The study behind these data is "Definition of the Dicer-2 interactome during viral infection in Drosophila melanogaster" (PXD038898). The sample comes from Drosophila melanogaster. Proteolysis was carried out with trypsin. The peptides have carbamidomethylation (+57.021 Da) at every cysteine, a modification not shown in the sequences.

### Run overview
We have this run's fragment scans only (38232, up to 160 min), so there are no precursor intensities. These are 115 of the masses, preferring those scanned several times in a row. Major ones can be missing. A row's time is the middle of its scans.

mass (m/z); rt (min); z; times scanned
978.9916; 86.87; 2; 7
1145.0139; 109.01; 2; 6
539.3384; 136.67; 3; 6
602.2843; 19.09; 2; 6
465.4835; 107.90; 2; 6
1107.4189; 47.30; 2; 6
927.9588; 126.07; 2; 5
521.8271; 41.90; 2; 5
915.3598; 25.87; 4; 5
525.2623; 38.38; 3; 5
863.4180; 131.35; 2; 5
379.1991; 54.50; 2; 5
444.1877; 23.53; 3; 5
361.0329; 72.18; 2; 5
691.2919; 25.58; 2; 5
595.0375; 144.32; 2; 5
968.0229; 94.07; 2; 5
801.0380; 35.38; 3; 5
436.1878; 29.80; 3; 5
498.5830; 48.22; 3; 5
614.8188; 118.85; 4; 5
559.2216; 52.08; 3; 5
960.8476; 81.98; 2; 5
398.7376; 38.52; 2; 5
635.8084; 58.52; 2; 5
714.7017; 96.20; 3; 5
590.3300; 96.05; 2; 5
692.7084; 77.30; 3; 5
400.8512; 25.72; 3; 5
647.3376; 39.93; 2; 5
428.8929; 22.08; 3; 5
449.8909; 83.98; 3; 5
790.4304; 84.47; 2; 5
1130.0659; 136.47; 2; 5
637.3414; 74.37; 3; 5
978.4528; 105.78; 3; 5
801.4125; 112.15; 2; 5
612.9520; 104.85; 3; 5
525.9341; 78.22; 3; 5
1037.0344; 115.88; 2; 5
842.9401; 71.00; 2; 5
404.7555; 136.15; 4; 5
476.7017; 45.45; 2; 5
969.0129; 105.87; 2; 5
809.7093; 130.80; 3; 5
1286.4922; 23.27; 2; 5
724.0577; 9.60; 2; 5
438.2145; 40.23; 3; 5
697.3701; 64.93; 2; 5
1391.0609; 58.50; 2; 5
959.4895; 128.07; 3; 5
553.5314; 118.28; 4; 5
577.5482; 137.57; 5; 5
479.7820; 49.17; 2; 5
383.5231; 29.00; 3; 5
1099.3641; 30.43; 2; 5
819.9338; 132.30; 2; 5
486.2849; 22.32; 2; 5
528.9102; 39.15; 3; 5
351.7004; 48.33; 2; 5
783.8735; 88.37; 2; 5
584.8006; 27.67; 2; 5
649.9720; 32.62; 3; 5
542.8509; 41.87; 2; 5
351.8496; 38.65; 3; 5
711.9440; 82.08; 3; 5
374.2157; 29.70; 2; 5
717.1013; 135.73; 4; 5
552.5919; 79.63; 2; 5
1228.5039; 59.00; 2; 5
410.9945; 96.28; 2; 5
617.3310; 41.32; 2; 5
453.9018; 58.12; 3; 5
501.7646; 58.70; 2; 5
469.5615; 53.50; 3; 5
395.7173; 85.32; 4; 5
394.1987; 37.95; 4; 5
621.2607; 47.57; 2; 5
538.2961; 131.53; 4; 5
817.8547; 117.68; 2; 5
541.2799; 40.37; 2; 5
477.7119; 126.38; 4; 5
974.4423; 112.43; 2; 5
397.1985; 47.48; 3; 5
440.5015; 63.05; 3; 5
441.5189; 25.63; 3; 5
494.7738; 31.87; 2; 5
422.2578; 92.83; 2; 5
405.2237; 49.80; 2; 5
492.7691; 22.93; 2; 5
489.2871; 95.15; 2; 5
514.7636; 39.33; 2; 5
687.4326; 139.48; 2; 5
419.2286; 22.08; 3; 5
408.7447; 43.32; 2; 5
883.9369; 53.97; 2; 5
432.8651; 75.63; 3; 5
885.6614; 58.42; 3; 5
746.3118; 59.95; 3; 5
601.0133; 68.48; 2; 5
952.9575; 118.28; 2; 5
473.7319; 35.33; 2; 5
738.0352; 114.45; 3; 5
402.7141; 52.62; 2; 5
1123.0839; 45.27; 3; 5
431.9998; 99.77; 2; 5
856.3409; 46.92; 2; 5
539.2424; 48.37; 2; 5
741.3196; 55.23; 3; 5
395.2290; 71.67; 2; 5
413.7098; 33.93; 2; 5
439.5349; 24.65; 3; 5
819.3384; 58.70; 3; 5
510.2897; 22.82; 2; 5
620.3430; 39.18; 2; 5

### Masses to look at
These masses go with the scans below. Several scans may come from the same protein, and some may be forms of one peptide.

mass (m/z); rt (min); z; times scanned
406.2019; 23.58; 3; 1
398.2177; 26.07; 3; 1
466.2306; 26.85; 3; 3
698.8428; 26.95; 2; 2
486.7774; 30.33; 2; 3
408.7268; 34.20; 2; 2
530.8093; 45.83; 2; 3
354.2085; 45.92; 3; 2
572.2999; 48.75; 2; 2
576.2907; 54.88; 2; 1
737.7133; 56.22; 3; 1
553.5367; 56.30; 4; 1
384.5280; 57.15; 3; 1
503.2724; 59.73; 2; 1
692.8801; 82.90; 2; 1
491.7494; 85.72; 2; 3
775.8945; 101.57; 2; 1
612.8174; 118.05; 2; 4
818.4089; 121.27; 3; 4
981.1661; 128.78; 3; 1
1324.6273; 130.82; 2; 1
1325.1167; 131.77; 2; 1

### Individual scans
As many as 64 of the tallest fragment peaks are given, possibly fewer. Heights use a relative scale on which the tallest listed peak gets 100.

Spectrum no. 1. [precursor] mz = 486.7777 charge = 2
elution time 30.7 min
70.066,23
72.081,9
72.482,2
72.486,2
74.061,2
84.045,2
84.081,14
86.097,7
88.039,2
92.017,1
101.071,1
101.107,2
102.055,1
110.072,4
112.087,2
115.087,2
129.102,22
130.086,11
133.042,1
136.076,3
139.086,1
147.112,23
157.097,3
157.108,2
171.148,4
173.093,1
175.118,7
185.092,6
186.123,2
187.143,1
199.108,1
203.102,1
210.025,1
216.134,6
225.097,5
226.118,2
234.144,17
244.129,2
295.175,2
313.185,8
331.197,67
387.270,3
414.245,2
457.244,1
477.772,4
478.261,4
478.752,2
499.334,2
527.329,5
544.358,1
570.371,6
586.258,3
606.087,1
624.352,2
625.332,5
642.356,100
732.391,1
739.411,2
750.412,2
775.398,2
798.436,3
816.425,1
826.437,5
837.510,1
Call: RVTGLDPSK
Confidence in the match: very high
Protein: Vitellogenin-1 (Yp1, P02843)
Peak assignments: y1 (147.112), y2 (234.144), y3 (331.197), b4 (414.245), b5 (527.329), b6 (642.356), b7 (739.411), b8 (826.437), y1-H2O (129.102), y1-NH3 (130.086), y2-H2O (216.134), y3-H2O (313.185), y8-H2O (798.436), b6-NH3 (625.332), a5 (499.334), p-H2O^2+ (477.772), p-NH3^2+ (478.261), int PS-CO (157.097), int PS (185.092), immonium P (70.066), immonium V (72.081), immonium T (74.061), immonium K-NH3 (84.081), immonium L/I (86.097), immonium D (88.039), immonium K (101.107), immonium R-NH3 (112.087)

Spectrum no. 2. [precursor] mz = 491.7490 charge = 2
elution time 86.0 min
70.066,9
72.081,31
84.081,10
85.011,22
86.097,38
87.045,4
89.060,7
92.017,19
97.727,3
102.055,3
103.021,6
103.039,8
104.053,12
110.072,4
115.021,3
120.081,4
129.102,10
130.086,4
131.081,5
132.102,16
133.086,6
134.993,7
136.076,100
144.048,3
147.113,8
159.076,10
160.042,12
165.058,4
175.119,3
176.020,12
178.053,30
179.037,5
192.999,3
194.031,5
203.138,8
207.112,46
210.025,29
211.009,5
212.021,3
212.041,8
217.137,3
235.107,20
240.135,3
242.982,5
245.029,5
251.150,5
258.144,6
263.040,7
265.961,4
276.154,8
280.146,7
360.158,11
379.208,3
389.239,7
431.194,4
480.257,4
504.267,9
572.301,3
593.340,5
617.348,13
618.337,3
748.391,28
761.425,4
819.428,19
Call: YAMLDIEK
Confidence in the match: very high
Protein: Vitellogenin-1 (Yp1, P02843)
Peak assignments: y1 (147.113), y2 (276.154), y3 (389.239), y4 (504.267), y5 (617.348), y6 (748.391), y7 (819.428), b2 (235.107), y1-H2O (129.102), y1-NH3 (130.086), y2-H2O (258.144), a2 (207.112), int MLD (360.158), int AMLD (431.194), immonium K-NH3 (84.081), immonium L/I (86.097), immonium E (102.055), immonium M (104.053), immonium Y (136.076)

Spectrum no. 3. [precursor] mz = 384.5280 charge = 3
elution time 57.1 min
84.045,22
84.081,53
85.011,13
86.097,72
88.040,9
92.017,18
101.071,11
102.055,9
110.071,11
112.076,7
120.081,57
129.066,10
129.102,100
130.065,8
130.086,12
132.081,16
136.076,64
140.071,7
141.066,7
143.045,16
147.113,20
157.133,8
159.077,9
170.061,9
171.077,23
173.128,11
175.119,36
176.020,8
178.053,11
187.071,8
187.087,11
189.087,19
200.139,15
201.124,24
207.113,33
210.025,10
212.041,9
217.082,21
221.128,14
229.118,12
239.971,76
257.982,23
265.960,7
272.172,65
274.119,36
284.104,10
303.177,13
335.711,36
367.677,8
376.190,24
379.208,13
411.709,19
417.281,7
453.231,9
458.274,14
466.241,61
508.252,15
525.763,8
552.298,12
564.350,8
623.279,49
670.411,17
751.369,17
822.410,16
Call: TDLAKDEFGR
Confidence in the match: very high
Protein: Serine-arginine repetitive matrix 2/3/4, isoform F (Srrm234, A8JNI2)
Peak assignments: y1 (175.119), y3 (379.208), y4 (508.252), y5 (623.279), y6 (751.369), y6^2+ (376.190), y7 (822.410), y7^2+ (411.709), y9^2+ (525.763), b2 (217.082), y6-NH3^2+ (367.677), a2 (189.087), immonium E-H2O (84.045), immonium K-NH3 (84.081), immonium L/I (86.097), immonium D (88.040), immonium E (102.055), immonium F (120.081)

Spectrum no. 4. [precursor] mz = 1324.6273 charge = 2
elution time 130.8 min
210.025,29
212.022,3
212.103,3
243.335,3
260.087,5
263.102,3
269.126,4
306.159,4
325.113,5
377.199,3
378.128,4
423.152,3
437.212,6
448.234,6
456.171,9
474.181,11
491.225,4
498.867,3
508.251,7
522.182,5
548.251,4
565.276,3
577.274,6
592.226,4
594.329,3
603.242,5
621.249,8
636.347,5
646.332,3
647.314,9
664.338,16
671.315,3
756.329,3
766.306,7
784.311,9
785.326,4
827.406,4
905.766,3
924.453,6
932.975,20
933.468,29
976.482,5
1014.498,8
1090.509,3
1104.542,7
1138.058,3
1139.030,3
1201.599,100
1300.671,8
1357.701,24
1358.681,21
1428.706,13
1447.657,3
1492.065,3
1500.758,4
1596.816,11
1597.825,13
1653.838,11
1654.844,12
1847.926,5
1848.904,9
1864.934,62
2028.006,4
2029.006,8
Call: SGDVDFYPNGPAAGVPGASNVVEAAMR
Confidence in the match: very high
Protein: Vitellogenin-1 (Yp1, P02843)
Peak assignments: y2 (306.159), y3 (377.199), y4 (448.234), y5 (577.274), y9 (976.482), y11 (1104.542), y12 (1201.599), y13 (1300.671), y14 (1357.701), y15 (1428.706), y17 (1596.816), y18 (1653.838), y18^2+ (827.406), y20 (1864.934), y20^2+ (932.975), y21 (2028.006), y21^2+ (1014.498), b3 (260.087), b5 (474.181), b6 (621.249), b7 (784.311), b15 (1447.657), y20-NH3 (1847.926), y20-NH3^2+ (924.453), b5-H2O (456.171), b6-H2O (603.242), b7-H2O (766.306), int PN (212.103), int DF (263.102), int PNG (269.126), int PNGPA (437.212), int PNGPAA (508.251), y17 isotope (1597.825), y18 isotope (1654.844), y21 isotope (2029.006)

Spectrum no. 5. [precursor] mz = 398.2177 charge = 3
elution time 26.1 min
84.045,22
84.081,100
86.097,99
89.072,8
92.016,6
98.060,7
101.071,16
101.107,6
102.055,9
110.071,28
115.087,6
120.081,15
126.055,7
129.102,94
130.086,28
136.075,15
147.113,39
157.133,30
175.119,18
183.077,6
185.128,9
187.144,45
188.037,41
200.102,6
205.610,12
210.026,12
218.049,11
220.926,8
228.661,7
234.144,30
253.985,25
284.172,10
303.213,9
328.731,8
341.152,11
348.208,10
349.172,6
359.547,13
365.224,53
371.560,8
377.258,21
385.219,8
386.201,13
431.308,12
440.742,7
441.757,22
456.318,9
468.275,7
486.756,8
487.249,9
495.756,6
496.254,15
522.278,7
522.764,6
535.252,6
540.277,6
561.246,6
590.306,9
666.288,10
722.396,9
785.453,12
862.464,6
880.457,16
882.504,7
Call: LAQGTSLHTHK
Confidence in the match: very high
Protein: Poly(U)-binding-splicing factor hfp (hfp, Q8T6B9)
Peak assignments: y1 (147.113), y2 (284.172), y3 (385.219), y4 (522.278), y6 (722.396), y8 (880.457), y10^2+ (540.277), b2 (185.128), y1-H2O (129.102), y1-NH3 (130.086), y9-H2O^2+ (495.756), y9-NH3^2+ (496.254), a2 (157.133), immonium Q-NH3 (84.045), immonium K-NH3 (84.081), immonium L/I (86.097), immonium Q (101.071), immonium K (101.107), immonium H (110.071)

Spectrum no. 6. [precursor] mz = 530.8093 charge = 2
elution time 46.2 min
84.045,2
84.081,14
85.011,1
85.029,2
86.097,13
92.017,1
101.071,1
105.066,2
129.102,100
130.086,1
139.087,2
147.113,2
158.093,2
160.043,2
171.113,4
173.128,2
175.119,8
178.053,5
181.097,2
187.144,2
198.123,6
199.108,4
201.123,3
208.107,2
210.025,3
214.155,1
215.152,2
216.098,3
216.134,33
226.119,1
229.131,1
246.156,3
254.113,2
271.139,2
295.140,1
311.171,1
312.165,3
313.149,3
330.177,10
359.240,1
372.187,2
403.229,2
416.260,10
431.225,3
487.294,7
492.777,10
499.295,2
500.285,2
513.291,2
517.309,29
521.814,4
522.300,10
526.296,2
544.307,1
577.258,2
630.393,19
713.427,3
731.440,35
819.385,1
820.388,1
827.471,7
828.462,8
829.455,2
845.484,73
Call: SKNTLTGLAR
Confidence in the match: very high
Protein: Vitellogenin-1 (Yp1, P02843)
Peak assignments: y1 (175.119), y2 (246.156), y3 (359.240), y4 (416.260), y5 (517.309), y6 (630.393), y7 (731.440), y8 (845.484), y9^2+ (487.294), b2 (216.134), b3 (330.177), b4 (431.225), b5 (544.307), y1-NH3 (158.093), y2-NH3 (229.131), y5-H2O (499.295), y5-NH3 (500.285), y7-H2O (713.427), y8-H2O (827.471), y8-NH3 (828.462), b2-H2O (198.123), b2-NH3 (199.108), b3-H2O (312.165), b3-NH3 (313.149), b5-H2O (526.296), a4 (403.229), p-NH3^2+ (522.300), int GL (171.113), int NT (216.098), immonium K-NH3 (84.081), immonium L/I (86.097)

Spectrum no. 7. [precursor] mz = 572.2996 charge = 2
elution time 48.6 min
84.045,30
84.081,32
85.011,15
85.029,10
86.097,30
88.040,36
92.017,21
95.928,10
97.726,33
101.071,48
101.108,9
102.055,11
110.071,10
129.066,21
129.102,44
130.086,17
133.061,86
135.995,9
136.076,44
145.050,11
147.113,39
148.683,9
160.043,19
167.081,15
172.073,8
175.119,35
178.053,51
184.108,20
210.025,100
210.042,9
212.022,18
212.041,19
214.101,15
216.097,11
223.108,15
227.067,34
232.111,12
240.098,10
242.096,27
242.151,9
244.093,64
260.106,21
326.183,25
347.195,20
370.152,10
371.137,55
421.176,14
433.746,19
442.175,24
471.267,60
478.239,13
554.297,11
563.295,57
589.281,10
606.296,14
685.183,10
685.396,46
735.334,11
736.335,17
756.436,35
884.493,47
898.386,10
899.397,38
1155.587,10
Call: QMQALTPAQR
Confidence in the match: very high
Protein: Delta-1-pyrroline-5-carboxylate synthase (P5CS, Q9VNW6)
Peak assignments: y1 (175.119), y4 (471.267), y6 (685.396), y7 (756.436), y8 (884.493), b2 (260.106), y8-H2O^2+ (433.746), b2-H2O (242.096), b3-H2O (370.152), b3-NH3 (371.137), b4-NH3 (442.175), a1 (101.071), a2 (232.111), p-H2O^2+ (563.295), immonium Q-NH3 (84.045), immonium L/I (86.097)

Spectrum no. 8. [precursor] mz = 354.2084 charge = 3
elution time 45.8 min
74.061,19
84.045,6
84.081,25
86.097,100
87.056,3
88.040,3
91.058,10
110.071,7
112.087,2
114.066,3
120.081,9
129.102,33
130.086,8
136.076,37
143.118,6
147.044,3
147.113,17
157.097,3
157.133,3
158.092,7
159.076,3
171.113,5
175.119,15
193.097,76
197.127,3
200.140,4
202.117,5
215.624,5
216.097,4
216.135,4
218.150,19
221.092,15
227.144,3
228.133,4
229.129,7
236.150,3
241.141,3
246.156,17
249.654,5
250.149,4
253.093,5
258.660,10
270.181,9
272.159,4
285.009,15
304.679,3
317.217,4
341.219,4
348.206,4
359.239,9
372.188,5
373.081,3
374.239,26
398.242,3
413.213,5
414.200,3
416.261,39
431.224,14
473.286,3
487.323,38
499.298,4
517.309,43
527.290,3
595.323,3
The same neutral mass as scan 6, in a different charge state and at about the same time. The peaks in common include scan 6's b2, b4, y1, y2, y3, y4 and y5.
Call: SKNTLTGLAR
Confidence in the match: very high
Protein: Vitellogenin-1 (Yp1, P02843)
Peak assignments: y1 (175.119), y2 (246.156), y3 (359.239), y4 (416.261), y5 (517.309), b2 (216.135), b4 (431.224), y1-NH3 (158.092), y2-NH3 (229.129), y5-H2O (499.298), y5-H2O^2+ (250.149), b4-H2O (413.213), b4-NH3 (414.200), p-H2O^3+ (348.206), int LTG (272.159), immonium T (74.061), immonium K-NH3 (84.081), immonium L/I (86.097), immonium N (87.056), immonium R-NH3 (112.087)

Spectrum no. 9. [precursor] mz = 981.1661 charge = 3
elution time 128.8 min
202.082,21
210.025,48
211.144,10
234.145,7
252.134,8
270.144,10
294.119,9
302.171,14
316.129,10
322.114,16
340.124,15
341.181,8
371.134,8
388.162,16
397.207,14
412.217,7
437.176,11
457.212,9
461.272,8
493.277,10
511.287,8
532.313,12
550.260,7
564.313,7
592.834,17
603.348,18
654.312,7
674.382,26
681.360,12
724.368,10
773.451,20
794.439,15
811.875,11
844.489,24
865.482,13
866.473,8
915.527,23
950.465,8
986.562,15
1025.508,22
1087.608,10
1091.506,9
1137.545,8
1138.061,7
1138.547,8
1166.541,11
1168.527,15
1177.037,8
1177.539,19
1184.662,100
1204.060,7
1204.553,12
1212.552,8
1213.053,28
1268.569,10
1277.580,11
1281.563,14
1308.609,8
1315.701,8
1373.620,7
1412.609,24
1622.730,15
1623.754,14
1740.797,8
Call: SITPPNALACPTTNSTMPTAAAVAAAAATAK
Confidence in the match: very high
Protein: Poly(U)-binding-splicing factor hfp (hfp, Q8T6B9)
Peak assignments: y5 (461.272), y6 (532.313), y7 (603.348), y8 (674.382), y9 (773.451), y10 (844.489), y11 (915.527), y12 (986.562), y13 (1087.608), y14 (1184.662), y14^2+ (592.834), y15 (1315.701), b3 (302.171), b7 (681.360), b8 (794.439), b9 (865.482), b10 (1025.508), b17-NH3 (1740.797), int NS (202.082), int PTA-H2O (252.134), int PTA (270.144), int PTAA (341.181), int PTAAA (412.217), int PPNAL (493.277), int PTAAAV (511.287), int PPNALA (564.313)

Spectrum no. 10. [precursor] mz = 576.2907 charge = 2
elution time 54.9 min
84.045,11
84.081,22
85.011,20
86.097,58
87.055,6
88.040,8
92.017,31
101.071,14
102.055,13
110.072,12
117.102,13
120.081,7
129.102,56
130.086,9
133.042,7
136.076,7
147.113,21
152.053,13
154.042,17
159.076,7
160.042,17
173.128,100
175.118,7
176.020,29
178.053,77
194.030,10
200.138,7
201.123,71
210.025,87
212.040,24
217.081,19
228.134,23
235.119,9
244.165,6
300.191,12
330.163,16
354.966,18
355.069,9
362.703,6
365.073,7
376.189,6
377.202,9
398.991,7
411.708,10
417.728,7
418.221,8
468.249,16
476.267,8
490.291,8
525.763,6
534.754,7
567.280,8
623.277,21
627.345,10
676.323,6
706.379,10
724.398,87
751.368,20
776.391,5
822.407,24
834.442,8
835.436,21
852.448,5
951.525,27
Same neutral mass as scan 3, in a different charge state, but 2 min earlier. Recurring here: that scan's b2, y1, y5, y6, y6^2+, y7, y7^2+ and y9^2+.
Call: TDLAKDEFGR
Confidence in the match: very high
Protein: Serine-arginine repetitive matrix 2/3/4, isoform F (Srrm234, A8JNI2)
Peak assignments: y1 (175.118), y5 (623.277), y6 (751.368), y6^2+ (376.189), y7 (822.407), y7^2+ (411.708), y8^2+ (468.249), y9^2+ (525.763), b2 (217.081), b3 (330.163), p-H2O^2+ (567.280), immonium E-H2O (84.045), immonium K-NH3 (84.081), immonium L/I (86.097), immonium D (88.040), immonium E (102.055), immonium F (120.081)
Looks chimeric with: SIVQPHLTEK, charge 2, m/z 576.32; its peaks: y1 (147.113), b2 (201.123), b3 (300.191), y3 (377.202), y5 (627.345), y6 (724.398), y8 (951.525)

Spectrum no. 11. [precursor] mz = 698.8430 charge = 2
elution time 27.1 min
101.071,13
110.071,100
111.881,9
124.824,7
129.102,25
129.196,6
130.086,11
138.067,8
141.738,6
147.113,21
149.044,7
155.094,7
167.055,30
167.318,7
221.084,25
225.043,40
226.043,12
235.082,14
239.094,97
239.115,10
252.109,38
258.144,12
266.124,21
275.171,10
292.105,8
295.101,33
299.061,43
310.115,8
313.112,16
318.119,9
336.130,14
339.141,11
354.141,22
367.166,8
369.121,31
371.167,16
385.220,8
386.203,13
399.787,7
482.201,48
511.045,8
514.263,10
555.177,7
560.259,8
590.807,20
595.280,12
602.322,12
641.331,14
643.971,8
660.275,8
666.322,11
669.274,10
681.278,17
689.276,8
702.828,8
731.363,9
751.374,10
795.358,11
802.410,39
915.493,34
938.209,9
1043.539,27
Call: DTHQIAEAQQQK
Confidence in the match: very high
Protein: Serine-arginine repetitive matrix 2/3/4, isoform F (Srrm234, A8JNI2)
Peak assignments: y1 (147.113), y2 (275.171), y5 (602.322), y6 (731.363), y7 (802.410), y8 (915.493), y9 (1043.539), y10^2+ (590.807), y11^2+ (641.331), b3 (354.141), b4 (482.201), b5 (595.280), b6 (666.322), b7 (795.358), y1-H2O (129.102), y1-NH3 (130.086), y2-NH3 (258.144), y3-H2O (385.220), y3-NH3 (386.203), y4-NH3 (514.263), b3-H2O (336.130), immonium Q (101.071), immonium H (110.071)

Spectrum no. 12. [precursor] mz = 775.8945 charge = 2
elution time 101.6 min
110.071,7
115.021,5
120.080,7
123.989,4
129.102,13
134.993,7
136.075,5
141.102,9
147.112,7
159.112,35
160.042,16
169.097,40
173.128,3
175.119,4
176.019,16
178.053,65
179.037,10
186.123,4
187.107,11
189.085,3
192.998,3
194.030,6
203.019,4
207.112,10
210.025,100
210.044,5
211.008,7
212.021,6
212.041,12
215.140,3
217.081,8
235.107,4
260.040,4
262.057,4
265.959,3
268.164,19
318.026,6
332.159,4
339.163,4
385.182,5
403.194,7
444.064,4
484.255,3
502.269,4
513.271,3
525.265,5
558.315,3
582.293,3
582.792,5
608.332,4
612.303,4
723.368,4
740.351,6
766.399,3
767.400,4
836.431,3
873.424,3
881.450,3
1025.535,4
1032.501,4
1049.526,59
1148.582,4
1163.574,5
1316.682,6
Call: SFPAVPANSLQ(+0.98)QYK
Confidence in the match: very low
Lower-ranked matches: SFPAVPAN(+0.98)SLQQYK - very low; SFPAVPANSLQQ(+0.98)YK - very low
Protein: Vitellogenin-1 (Yp1, P02843)
Peak assignments (top candidate): y1 (147.112), y6 (767.400), y7 (881.450), y9 (1049.526), y9^2+ (525.265), y10 (1148.582), y12 (1316.682), b2 (235.107), b3 (332.159), b4 (403.194), b5 (502.269), y1-H2O (129.102), y9-NH3 (1032.501), y13-H2O^2+ (723.368), b4-H2O (385.182), b5-H2O (484.255), b8-H2O (766.399), a2 (207.112), int PAV (268.164), immonium F (120.080), immonium Y (136.075)

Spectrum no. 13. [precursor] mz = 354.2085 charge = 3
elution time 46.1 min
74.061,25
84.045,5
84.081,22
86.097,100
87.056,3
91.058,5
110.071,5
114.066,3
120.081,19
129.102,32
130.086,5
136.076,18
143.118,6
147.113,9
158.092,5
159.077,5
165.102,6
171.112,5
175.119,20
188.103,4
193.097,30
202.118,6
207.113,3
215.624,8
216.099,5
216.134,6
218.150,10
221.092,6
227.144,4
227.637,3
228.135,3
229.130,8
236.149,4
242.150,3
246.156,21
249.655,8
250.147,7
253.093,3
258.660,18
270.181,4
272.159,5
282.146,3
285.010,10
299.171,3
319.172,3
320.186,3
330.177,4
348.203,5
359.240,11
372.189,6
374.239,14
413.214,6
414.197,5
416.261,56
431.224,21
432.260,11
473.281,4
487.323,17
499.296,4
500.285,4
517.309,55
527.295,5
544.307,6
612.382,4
The same precursor as scan 8 and at about the same time. Recurring here: that scan's b2, b4, y1, y2, y3, y4 and y5.
Call: SKNTLTGLAR
Confidence in the match: very high
Protein: Vitellogenin-1 (Yp1, P02843)
Peak assignments: y1 (175.119), y2 (246.156), y3 (359.240), y4 (416.261), y5 (517.309), b2 (216.134), b3 (330.177), b4 (431.224), b5 (544.307), y1-NH3 (158.092), y2-NH3 (229.130), y5-H2O (499.296), y5-NH3 (500.285), y6-H2O (612.382), b4-H2O (413.214), b4-NH3 (414.197), b4-H2O^2+ (207.113), p-H2O^3+ (348.203), int GL-CO (143.118), int TG (159.077), int GL (171.112), int NT-CO (188.103), int NT (216.099), int GLA (242.150), int LTG (272.159), immonium T (74.061), immonium K-NH3 (84.081), immonium L/I (86.097), immonium N (87.056)

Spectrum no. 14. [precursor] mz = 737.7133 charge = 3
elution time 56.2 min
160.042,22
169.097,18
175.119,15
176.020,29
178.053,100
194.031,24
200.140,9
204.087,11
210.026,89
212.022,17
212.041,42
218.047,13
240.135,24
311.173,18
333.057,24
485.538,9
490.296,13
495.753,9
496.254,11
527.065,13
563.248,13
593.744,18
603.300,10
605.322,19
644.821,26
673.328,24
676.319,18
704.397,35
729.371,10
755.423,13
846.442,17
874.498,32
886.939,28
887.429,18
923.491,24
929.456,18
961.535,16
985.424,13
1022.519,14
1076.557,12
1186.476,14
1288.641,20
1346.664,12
Call: APAAKPATSAGPDDSGIVDASGKK
Confidence in the match: very high
Protein: STING ER exit protein (Steep1, Q9V412)
Peak assignments: y5 (490.296), y6 (605.322), y7 (704.397), y9 (874.498), y10 (961.535), y11 (1076.557), y13 (1288.641), y13^2+ (644.821), y14^2+ (673.328), y19^2+ (886.939), b2 (169.097), b3 (240.135), b4 (311.173), b11 (923.491)

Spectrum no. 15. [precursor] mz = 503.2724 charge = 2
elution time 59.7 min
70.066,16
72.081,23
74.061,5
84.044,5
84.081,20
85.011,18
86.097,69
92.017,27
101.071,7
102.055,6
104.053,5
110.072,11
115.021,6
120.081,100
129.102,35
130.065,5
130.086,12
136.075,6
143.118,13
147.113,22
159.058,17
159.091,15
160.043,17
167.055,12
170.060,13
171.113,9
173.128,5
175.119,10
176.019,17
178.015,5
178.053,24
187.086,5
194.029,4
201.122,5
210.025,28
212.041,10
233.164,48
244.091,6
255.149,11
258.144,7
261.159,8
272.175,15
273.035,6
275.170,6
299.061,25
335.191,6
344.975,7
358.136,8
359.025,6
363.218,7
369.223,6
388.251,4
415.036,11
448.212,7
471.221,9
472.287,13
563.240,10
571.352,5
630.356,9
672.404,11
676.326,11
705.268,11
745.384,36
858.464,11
Call: FIDNQLQK
Confidence in the match: very high
Protein: Uncharacterized protein, isoform B (Dmel\CG17258, Q9VQL0)
Peak assignments: y1 (147.113), y2 (275.170), y3 (388.251), y5 (630.356), y6 (745.384), y7 (858.464), b2 (261.159), y1-H2O (129.102), y1-NH3 (130.086), y2-NH3 (258.144), a2 (233.164), int DNQ (358.136), int IDNQ (471.221), immonium Q-NH3 (84.044), immonium K-NH3 (84.081), immonium L/I (86.097), immonium Q (101.071), immonium F (120.081)

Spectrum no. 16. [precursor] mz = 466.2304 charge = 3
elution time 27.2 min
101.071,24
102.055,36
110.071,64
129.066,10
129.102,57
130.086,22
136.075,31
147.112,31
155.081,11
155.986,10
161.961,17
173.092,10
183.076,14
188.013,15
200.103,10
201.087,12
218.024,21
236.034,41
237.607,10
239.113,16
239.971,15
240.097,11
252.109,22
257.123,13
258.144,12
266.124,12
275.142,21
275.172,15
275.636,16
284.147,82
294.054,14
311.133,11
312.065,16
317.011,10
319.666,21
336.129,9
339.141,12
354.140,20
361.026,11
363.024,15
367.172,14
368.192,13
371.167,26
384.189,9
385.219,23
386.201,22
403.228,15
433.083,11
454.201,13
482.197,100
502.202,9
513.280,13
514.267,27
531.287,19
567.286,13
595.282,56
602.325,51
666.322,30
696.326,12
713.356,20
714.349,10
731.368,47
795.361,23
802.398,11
The same neutral mass as scan 11, in a different charge state and at about the same time. Recurring here: that scan's b5, b6, b7, y1, y2, y5, y6 and y7.
Call: DTHQIAEAQQQK
Confidence in the match: very high
Protein: Serine-arginine repetitive matrix 2/3/4, isoform F (Srrm234, A8JNI2)
Peak assignments: y1 (147.112), y2 (275.172), y3 (403.228), y4 (531.287), y5 (602.325), y6 (731.368), y7 (802.398), b3 (354.140), b4 (482.197), b5 (595.282), b6 (666.322), b7 (795.361), y1-H2O (129.102), y1-NH3 (130.086), y2-NH3 (258.144), y3-H2O (385.219), y3-NH3 (386.201), y4-H2O (513.280), y6-H2O (713.356), b3-H2O (336.129), a4 (454.201), a5 (567.286), int AE-CO (173.092), int AE-H2O (183.076), int AQ (200.103), int AE (201.087), int TH (239.113), int QQ (257.123), int HQ (266.124), int THQ (367.172), immonium Q (101.071), immonium E (102.055), immonium H (110.071)

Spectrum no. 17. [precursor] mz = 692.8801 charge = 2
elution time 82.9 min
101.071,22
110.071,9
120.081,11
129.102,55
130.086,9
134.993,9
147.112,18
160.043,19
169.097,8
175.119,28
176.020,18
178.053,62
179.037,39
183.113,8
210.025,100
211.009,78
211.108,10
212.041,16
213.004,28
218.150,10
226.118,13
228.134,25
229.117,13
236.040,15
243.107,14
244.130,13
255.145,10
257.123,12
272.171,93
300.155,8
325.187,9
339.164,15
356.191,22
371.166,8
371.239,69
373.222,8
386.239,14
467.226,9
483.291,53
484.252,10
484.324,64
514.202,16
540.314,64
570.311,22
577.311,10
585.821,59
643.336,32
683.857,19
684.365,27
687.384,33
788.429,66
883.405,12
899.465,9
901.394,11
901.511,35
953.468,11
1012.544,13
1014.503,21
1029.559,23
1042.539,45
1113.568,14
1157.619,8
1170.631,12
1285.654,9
Call: LNQQLTFGPPAAK
Confidence in the match: very high
Protein: Delta-1-pyrroline-5-carboxylate synthase (P5CS, Q9VNW6)
Peak assignments: y1 (147.112), y2 (218.150), y4 (386.239), y5 (483.291), y6 (540.314), y7 (687.384), y8 (788.429), y9 (901.511), y10 (1029.559), y11 (1157.619), b2 (228.134), b3 (356.191), b4 (484.252), y1-H2O (129.102), y1-NH3 (130.086), y10-NH3 (1012.544), y11-H2O^2+ (570.311), b2-NH3 (211.108), b3-NH3 (339.164), b4-NH3 (467.226), p-NH3^2+ (684.365), int NQQ (371.166), immonium Q (101.071), immonium F (120.081)

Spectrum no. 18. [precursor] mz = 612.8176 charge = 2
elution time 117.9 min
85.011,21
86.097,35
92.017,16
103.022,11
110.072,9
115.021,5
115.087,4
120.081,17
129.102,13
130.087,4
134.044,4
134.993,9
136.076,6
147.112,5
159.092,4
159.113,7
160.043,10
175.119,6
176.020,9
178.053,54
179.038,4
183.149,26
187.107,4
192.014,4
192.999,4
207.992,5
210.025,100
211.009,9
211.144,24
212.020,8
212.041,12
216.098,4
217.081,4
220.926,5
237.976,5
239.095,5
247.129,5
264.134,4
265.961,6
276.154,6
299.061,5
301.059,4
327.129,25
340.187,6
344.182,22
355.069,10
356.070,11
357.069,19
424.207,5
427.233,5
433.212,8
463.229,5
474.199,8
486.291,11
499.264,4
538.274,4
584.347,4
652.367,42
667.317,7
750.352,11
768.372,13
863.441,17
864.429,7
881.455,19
Call: TWLHETLPLD
Confidence in the match: very high
Protein: Delta-1-pyrroline-5-carboxylate synthase (P5CS, Q9VNW6)
Peak assignments: y1 (134.044), y2 (247.129), y3 (344.182), b4 (538.274), b5 (667.317), b6 (768.372), b7 (881.455), b6-H2O (750.352), b7-H2O (863.441), immonium L/I (86.097), immonium H (110.072), immonium W (159.092)

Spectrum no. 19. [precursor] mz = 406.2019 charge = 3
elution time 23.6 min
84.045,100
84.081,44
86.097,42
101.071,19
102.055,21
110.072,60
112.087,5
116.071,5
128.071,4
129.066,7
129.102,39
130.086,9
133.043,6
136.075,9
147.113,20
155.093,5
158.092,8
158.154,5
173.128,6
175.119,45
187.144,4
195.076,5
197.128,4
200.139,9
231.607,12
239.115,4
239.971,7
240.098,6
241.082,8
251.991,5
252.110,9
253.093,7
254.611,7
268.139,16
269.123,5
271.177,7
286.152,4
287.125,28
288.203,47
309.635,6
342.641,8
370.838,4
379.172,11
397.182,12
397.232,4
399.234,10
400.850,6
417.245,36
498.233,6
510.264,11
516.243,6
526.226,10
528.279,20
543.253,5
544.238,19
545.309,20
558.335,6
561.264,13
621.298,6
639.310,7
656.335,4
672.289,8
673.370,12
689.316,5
Call: EREEQQELR
Confidence in the match: very high
Protein: Serine-arginine repetitive matrix 2/3/4, isoform F (Srrm234, A8JNI2)
Peak assignments: y1 (175.119), y2 (288.203), y3 (417.245), y4 (545.309), y5 (673.370), b2 (286.152), b4 (544.238), b5 (672.289), y1-NH3 (158.092), y2-NH3 (271.177), y3-H2O (399.234), y4-NH3 (528.279), y5-NH3 (656.335), b2-H2O (268.139), b2-NH3 (269.123), b3-H2O (397.182), b4-H2O (526.226), a1 (102.055), a4 (516.243), int REEQ (543.253), immonium E-H2O (84.045), immonium L/I (86.097), immonium Q (101.071), immonium R-NH3 (112.087)

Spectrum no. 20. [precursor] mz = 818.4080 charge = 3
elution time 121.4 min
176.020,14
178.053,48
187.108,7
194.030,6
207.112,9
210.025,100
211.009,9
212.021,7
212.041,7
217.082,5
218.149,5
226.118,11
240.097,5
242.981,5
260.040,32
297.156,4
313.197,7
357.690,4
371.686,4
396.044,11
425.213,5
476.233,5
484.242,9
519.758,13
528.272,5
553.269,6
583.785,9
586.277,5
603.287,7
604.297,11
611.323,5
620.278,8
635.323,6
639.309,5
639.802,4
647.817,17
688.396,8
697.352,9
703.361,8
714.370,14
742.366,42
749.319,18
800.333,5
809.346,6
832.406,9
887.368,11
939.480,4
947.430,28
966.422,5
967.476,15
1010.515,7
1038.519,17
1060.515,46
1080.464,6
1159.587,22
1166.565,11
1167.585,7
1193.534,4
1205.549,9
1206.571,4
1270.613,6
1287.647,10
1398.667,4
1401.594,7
Call: VGRPSNMPQAQQVIDEVQEEAK
Confidence in the match: very high
Protein: Poly(U)-binding-splicing factor hfp (hfp, Q8T6B9)
Peak assignments: y2 (218.149), y4 (476.233), y5 (604.297), y6 (703.361), y7 (832.406), y8 (947.430), y9 (1060.515), y10 (1159.587), y11 (1287.647), b3 (313.197), b6 (611.323), b7 (742.366), b7^2+ (371.686), b9 (967.476), b9^2+ (484.242), b10 (1038.519), b10^2+ (519.758), b11 (1166.565), b11^2+ (583.785), b12^2+ (647.817), b13^2+ (697.352), y5-H2O (586.277), y11-NH3 (1270.613), y11-H2O^2+ (635.323), y12-NH3 (1398.667), b6-H2O^2+ (297.156), b12-NH3^2+ (639.309), a7 (714.370), a9 (939.480), a10 (1010.515), int PQ (226.118), int PQAQ (425.213), int PQAQQ (553.269)

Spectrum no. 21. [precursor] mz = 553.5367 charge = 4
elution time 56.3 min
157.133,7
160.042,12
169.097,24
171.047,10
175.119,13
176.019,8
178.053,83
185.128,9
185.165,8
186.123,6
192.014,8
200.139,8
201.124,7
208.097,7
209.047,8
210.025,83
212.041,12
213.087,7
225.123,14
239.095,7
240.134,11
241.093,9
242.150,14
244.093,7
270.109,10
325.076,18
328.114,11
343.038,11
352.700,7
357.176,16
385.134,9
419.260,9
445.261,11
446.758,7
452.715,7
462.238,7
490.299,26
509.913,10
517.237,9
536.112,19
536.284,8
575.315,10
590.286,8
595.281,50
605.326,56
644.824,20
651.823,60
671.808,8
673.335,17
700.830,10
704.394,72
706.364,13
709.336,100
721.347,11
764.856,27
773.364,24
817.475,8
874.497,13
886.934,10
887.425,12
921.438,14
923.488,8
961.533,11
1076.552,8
The same neutral mass as scan 14, at another charge and at about the same time. Shared peaks include scan 14's y6, y7, y9, y10, y11, y13^2+, y14^2+ and y19^2+.
Call: APAAKPATSAGPDDSGIVDASGKK
Confidence in the match: very high
Protein: STING ER exit protein (Steep1, Q9V412)
Peak assignments: y4 (419.260), y5 (490.299), y6 (605.326), y7 (704.394), y7^2+ (352.700), y8 (817.475), y9 (874.497), y10 (961.533), y11 (1076.552), y13^2+ (644.824), y14^2+ (673.335), y19^2+ (886.934), b2 (169.097), b3 (240.134), b11 (923.488), int GPD (270.109), int PDD (328.114), int PATS (357.176), int GPDD (385.134)

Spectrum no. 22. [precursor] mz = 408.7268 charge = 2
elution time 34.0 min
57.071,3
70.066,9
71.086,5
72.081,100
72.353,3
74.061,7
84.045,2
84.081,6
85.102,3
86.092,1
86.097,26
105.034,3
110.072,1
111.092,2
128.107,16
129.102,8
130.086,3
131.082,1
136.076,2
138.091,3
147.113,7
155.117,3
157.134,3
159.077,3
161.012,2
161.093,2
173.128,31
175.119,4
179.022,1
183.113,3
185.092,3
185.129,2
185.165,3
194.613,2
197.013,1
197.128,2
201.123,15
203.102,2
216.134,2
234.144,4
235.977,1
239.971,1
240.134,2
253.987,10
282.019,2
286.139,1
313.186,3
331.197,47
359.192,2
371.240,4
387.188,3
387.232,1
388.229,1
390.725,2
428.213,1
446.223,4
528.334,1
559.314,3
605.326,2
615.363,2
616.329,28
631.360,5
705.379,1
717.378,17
Against scan 1, the neutral mass is about 156.10 Da lighter. Recurring here: that scan's y1, y2 and y3.
Call: VTGLDPSK
Confidence in the match: very high
Protein: Vitellogenin-1 (Yp1, P02843)
Peak assignments: y1 (147.113), y2 (234.144), y3 (331.197), y4 (446.223), y5 (559.314), y6 (616.329), y7 (717.378), y7^2+ (359.192), b2 (201.123), y1-H2O (129.102), y1-NH3 (130.086), y2-H2O (216.134), y3-H2O (313.186), y4-H2O (428.213), b2-H2O (183.113), b3-H2O (240.134), a2 (173.128), int TG-CO (131.082), int TG (159.077), int PS (185.092), int GLD (286.139), int TGLD (387.188), immonium P (70.066), immonium V (72.081), immonium T (74.061), immonium K-NH3 (84.081), immonium L/I (86.097)

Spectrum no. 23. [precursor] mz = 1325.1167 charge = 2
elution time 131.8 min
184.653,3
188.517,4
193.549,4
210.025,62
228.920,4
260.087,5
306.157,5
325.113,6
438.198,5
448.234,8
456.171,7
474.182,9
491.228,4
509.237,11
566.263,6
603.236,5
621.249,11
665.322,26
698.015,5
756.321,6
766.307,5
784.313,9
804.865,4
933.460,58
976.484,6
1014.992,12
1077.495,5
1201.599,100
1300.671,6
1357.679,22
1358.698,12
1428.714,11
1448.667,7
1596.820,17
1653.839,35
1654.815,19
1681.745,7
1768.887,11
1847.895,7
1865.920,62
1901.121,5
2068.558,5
Against scan 4, the neutral mass is about 0.98 Da heavier. Recurring here: that scan's y4, y9, y12, y13, y14, y15, y17 and y18. Shifted by that mass, divided by the ion's charge: scan 4's y20 to 1865.920, y20^2+ to 933.460, y21^2+ to 1014.992.
Call: SGDVDFYPN(+0.98)GPAAGVPGASNVVEAAMR
Confidence in the match: high
Protein: Vitellogenin-1 (Yp1, P02843)
Peak assignments: y2 (306.157), y4 (448.234), y9 (976.484), y12 (1201.599), y13 (1300.671), y14 (1357.679), y15 (1428.714), y17 (1596.820), y18 (1653.839), y19 (1768.887), y20 (1865.920), y20^2+ (933.460), y21^2+ (1014.992), b3 (260.087), b5 (474.182), b6 (621.249), b7 (784.313), y20-H2O (1847.895), b5-H2O (456.171), b6-H2O (603.236), b7-H2O (766.307), a7 (756.321), int PN(+0.98)GPA (438.198), int PN(+0.98)GPAA (509.237)

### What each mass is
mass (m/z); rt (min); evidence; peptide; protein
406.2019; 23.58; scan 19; EREEQQELR; Srrm234
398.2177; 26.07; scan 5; LAQGTSLHTHK; hfp
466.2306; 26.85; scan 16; DTHQIAEAQQQK; Srrm234
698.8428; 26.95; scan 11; DTHQIAEAQQQK; Srrm234
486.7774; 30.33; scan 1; RVTGLDPSK; Yp1
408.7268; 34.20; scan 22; VTGLDPSK; Yp1
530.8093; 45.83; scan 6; SKNTLTGLAR; Yp1
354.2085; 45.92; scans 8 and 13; SKNTLTGLAR; Yp1
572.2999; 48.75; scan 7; QMQALTPAQR; P5CS
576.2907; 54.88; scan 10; TDLAKDEFGR; Srrm234
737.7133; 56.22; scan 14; APAAKPATSAGPDDSGIVDASGKK; Steep1
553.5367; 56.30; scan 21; APAAKPATSAGPDDSGIVDASGKK; Steep1
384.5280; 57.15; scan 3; TDLAKDEFGR; Srrm234
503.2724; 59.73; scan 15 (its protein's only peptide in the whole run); FIDNQLQK; Uncharacterized protein, isoform B (Q9VQL0) (rests on one peptide)
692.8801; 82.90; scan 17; LNQQLTFGPPAAK; P5CS
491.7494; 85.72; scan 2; YAMLDIEK; Yp1
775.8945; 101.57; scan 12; SFPAVPANSLQ(+0.98)QYK (site uncertain); Yp1
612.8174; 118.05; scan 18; TWLHETLPLD; P5CS
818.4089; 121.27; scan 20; VGRPSNMPQAQQVIDEVQEEAK; hfp
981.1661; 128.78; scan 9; SITPPNALACPTTNSTMPTAAAVAAAAATAK; hfp
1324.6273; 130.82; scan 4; SGDVDFYPNGPAAGVPGASNVVEAAMR; Yp1
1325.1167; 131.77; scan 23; SGDVDFYPN(+0.98)GPAAGVPGASNVVEAAMR; Yp1

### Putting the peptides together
- Scans 1, 2, 4, 6, 8, 12, 13, 22 and 23: 6 peptides of Vitellogenin-1 (Yp1, P02843). These scans cover residues 219-226, 278-286, 291-300, 322-348 and 364-377 of its 439 residues.
- Scans 3, 10, 11, 16 and 19: 3 peptides of Serine-arginine repetitive matrix 2/3/4, isoform F (Srrm234, A8JNI2). These scans cover residues 103-112, 342-353 and 1109-1117 of its 1655 residues.
- Scans 5, 9 and 20: 3 peptides of Poly(U)-binding-splicing factor hfp (hfp, Q8T6B9). These scans cover residues 203-224, 258-268 and 303-333 of its 637 residues.
- Scans 7, 17 and 18: 3 peptides of Delta-1-pyrroline-5-carboxylate synthase (P5CS, Q9VNW6). These scans cover residues 361-370, 636-648 and 767-776 of its 776 residues.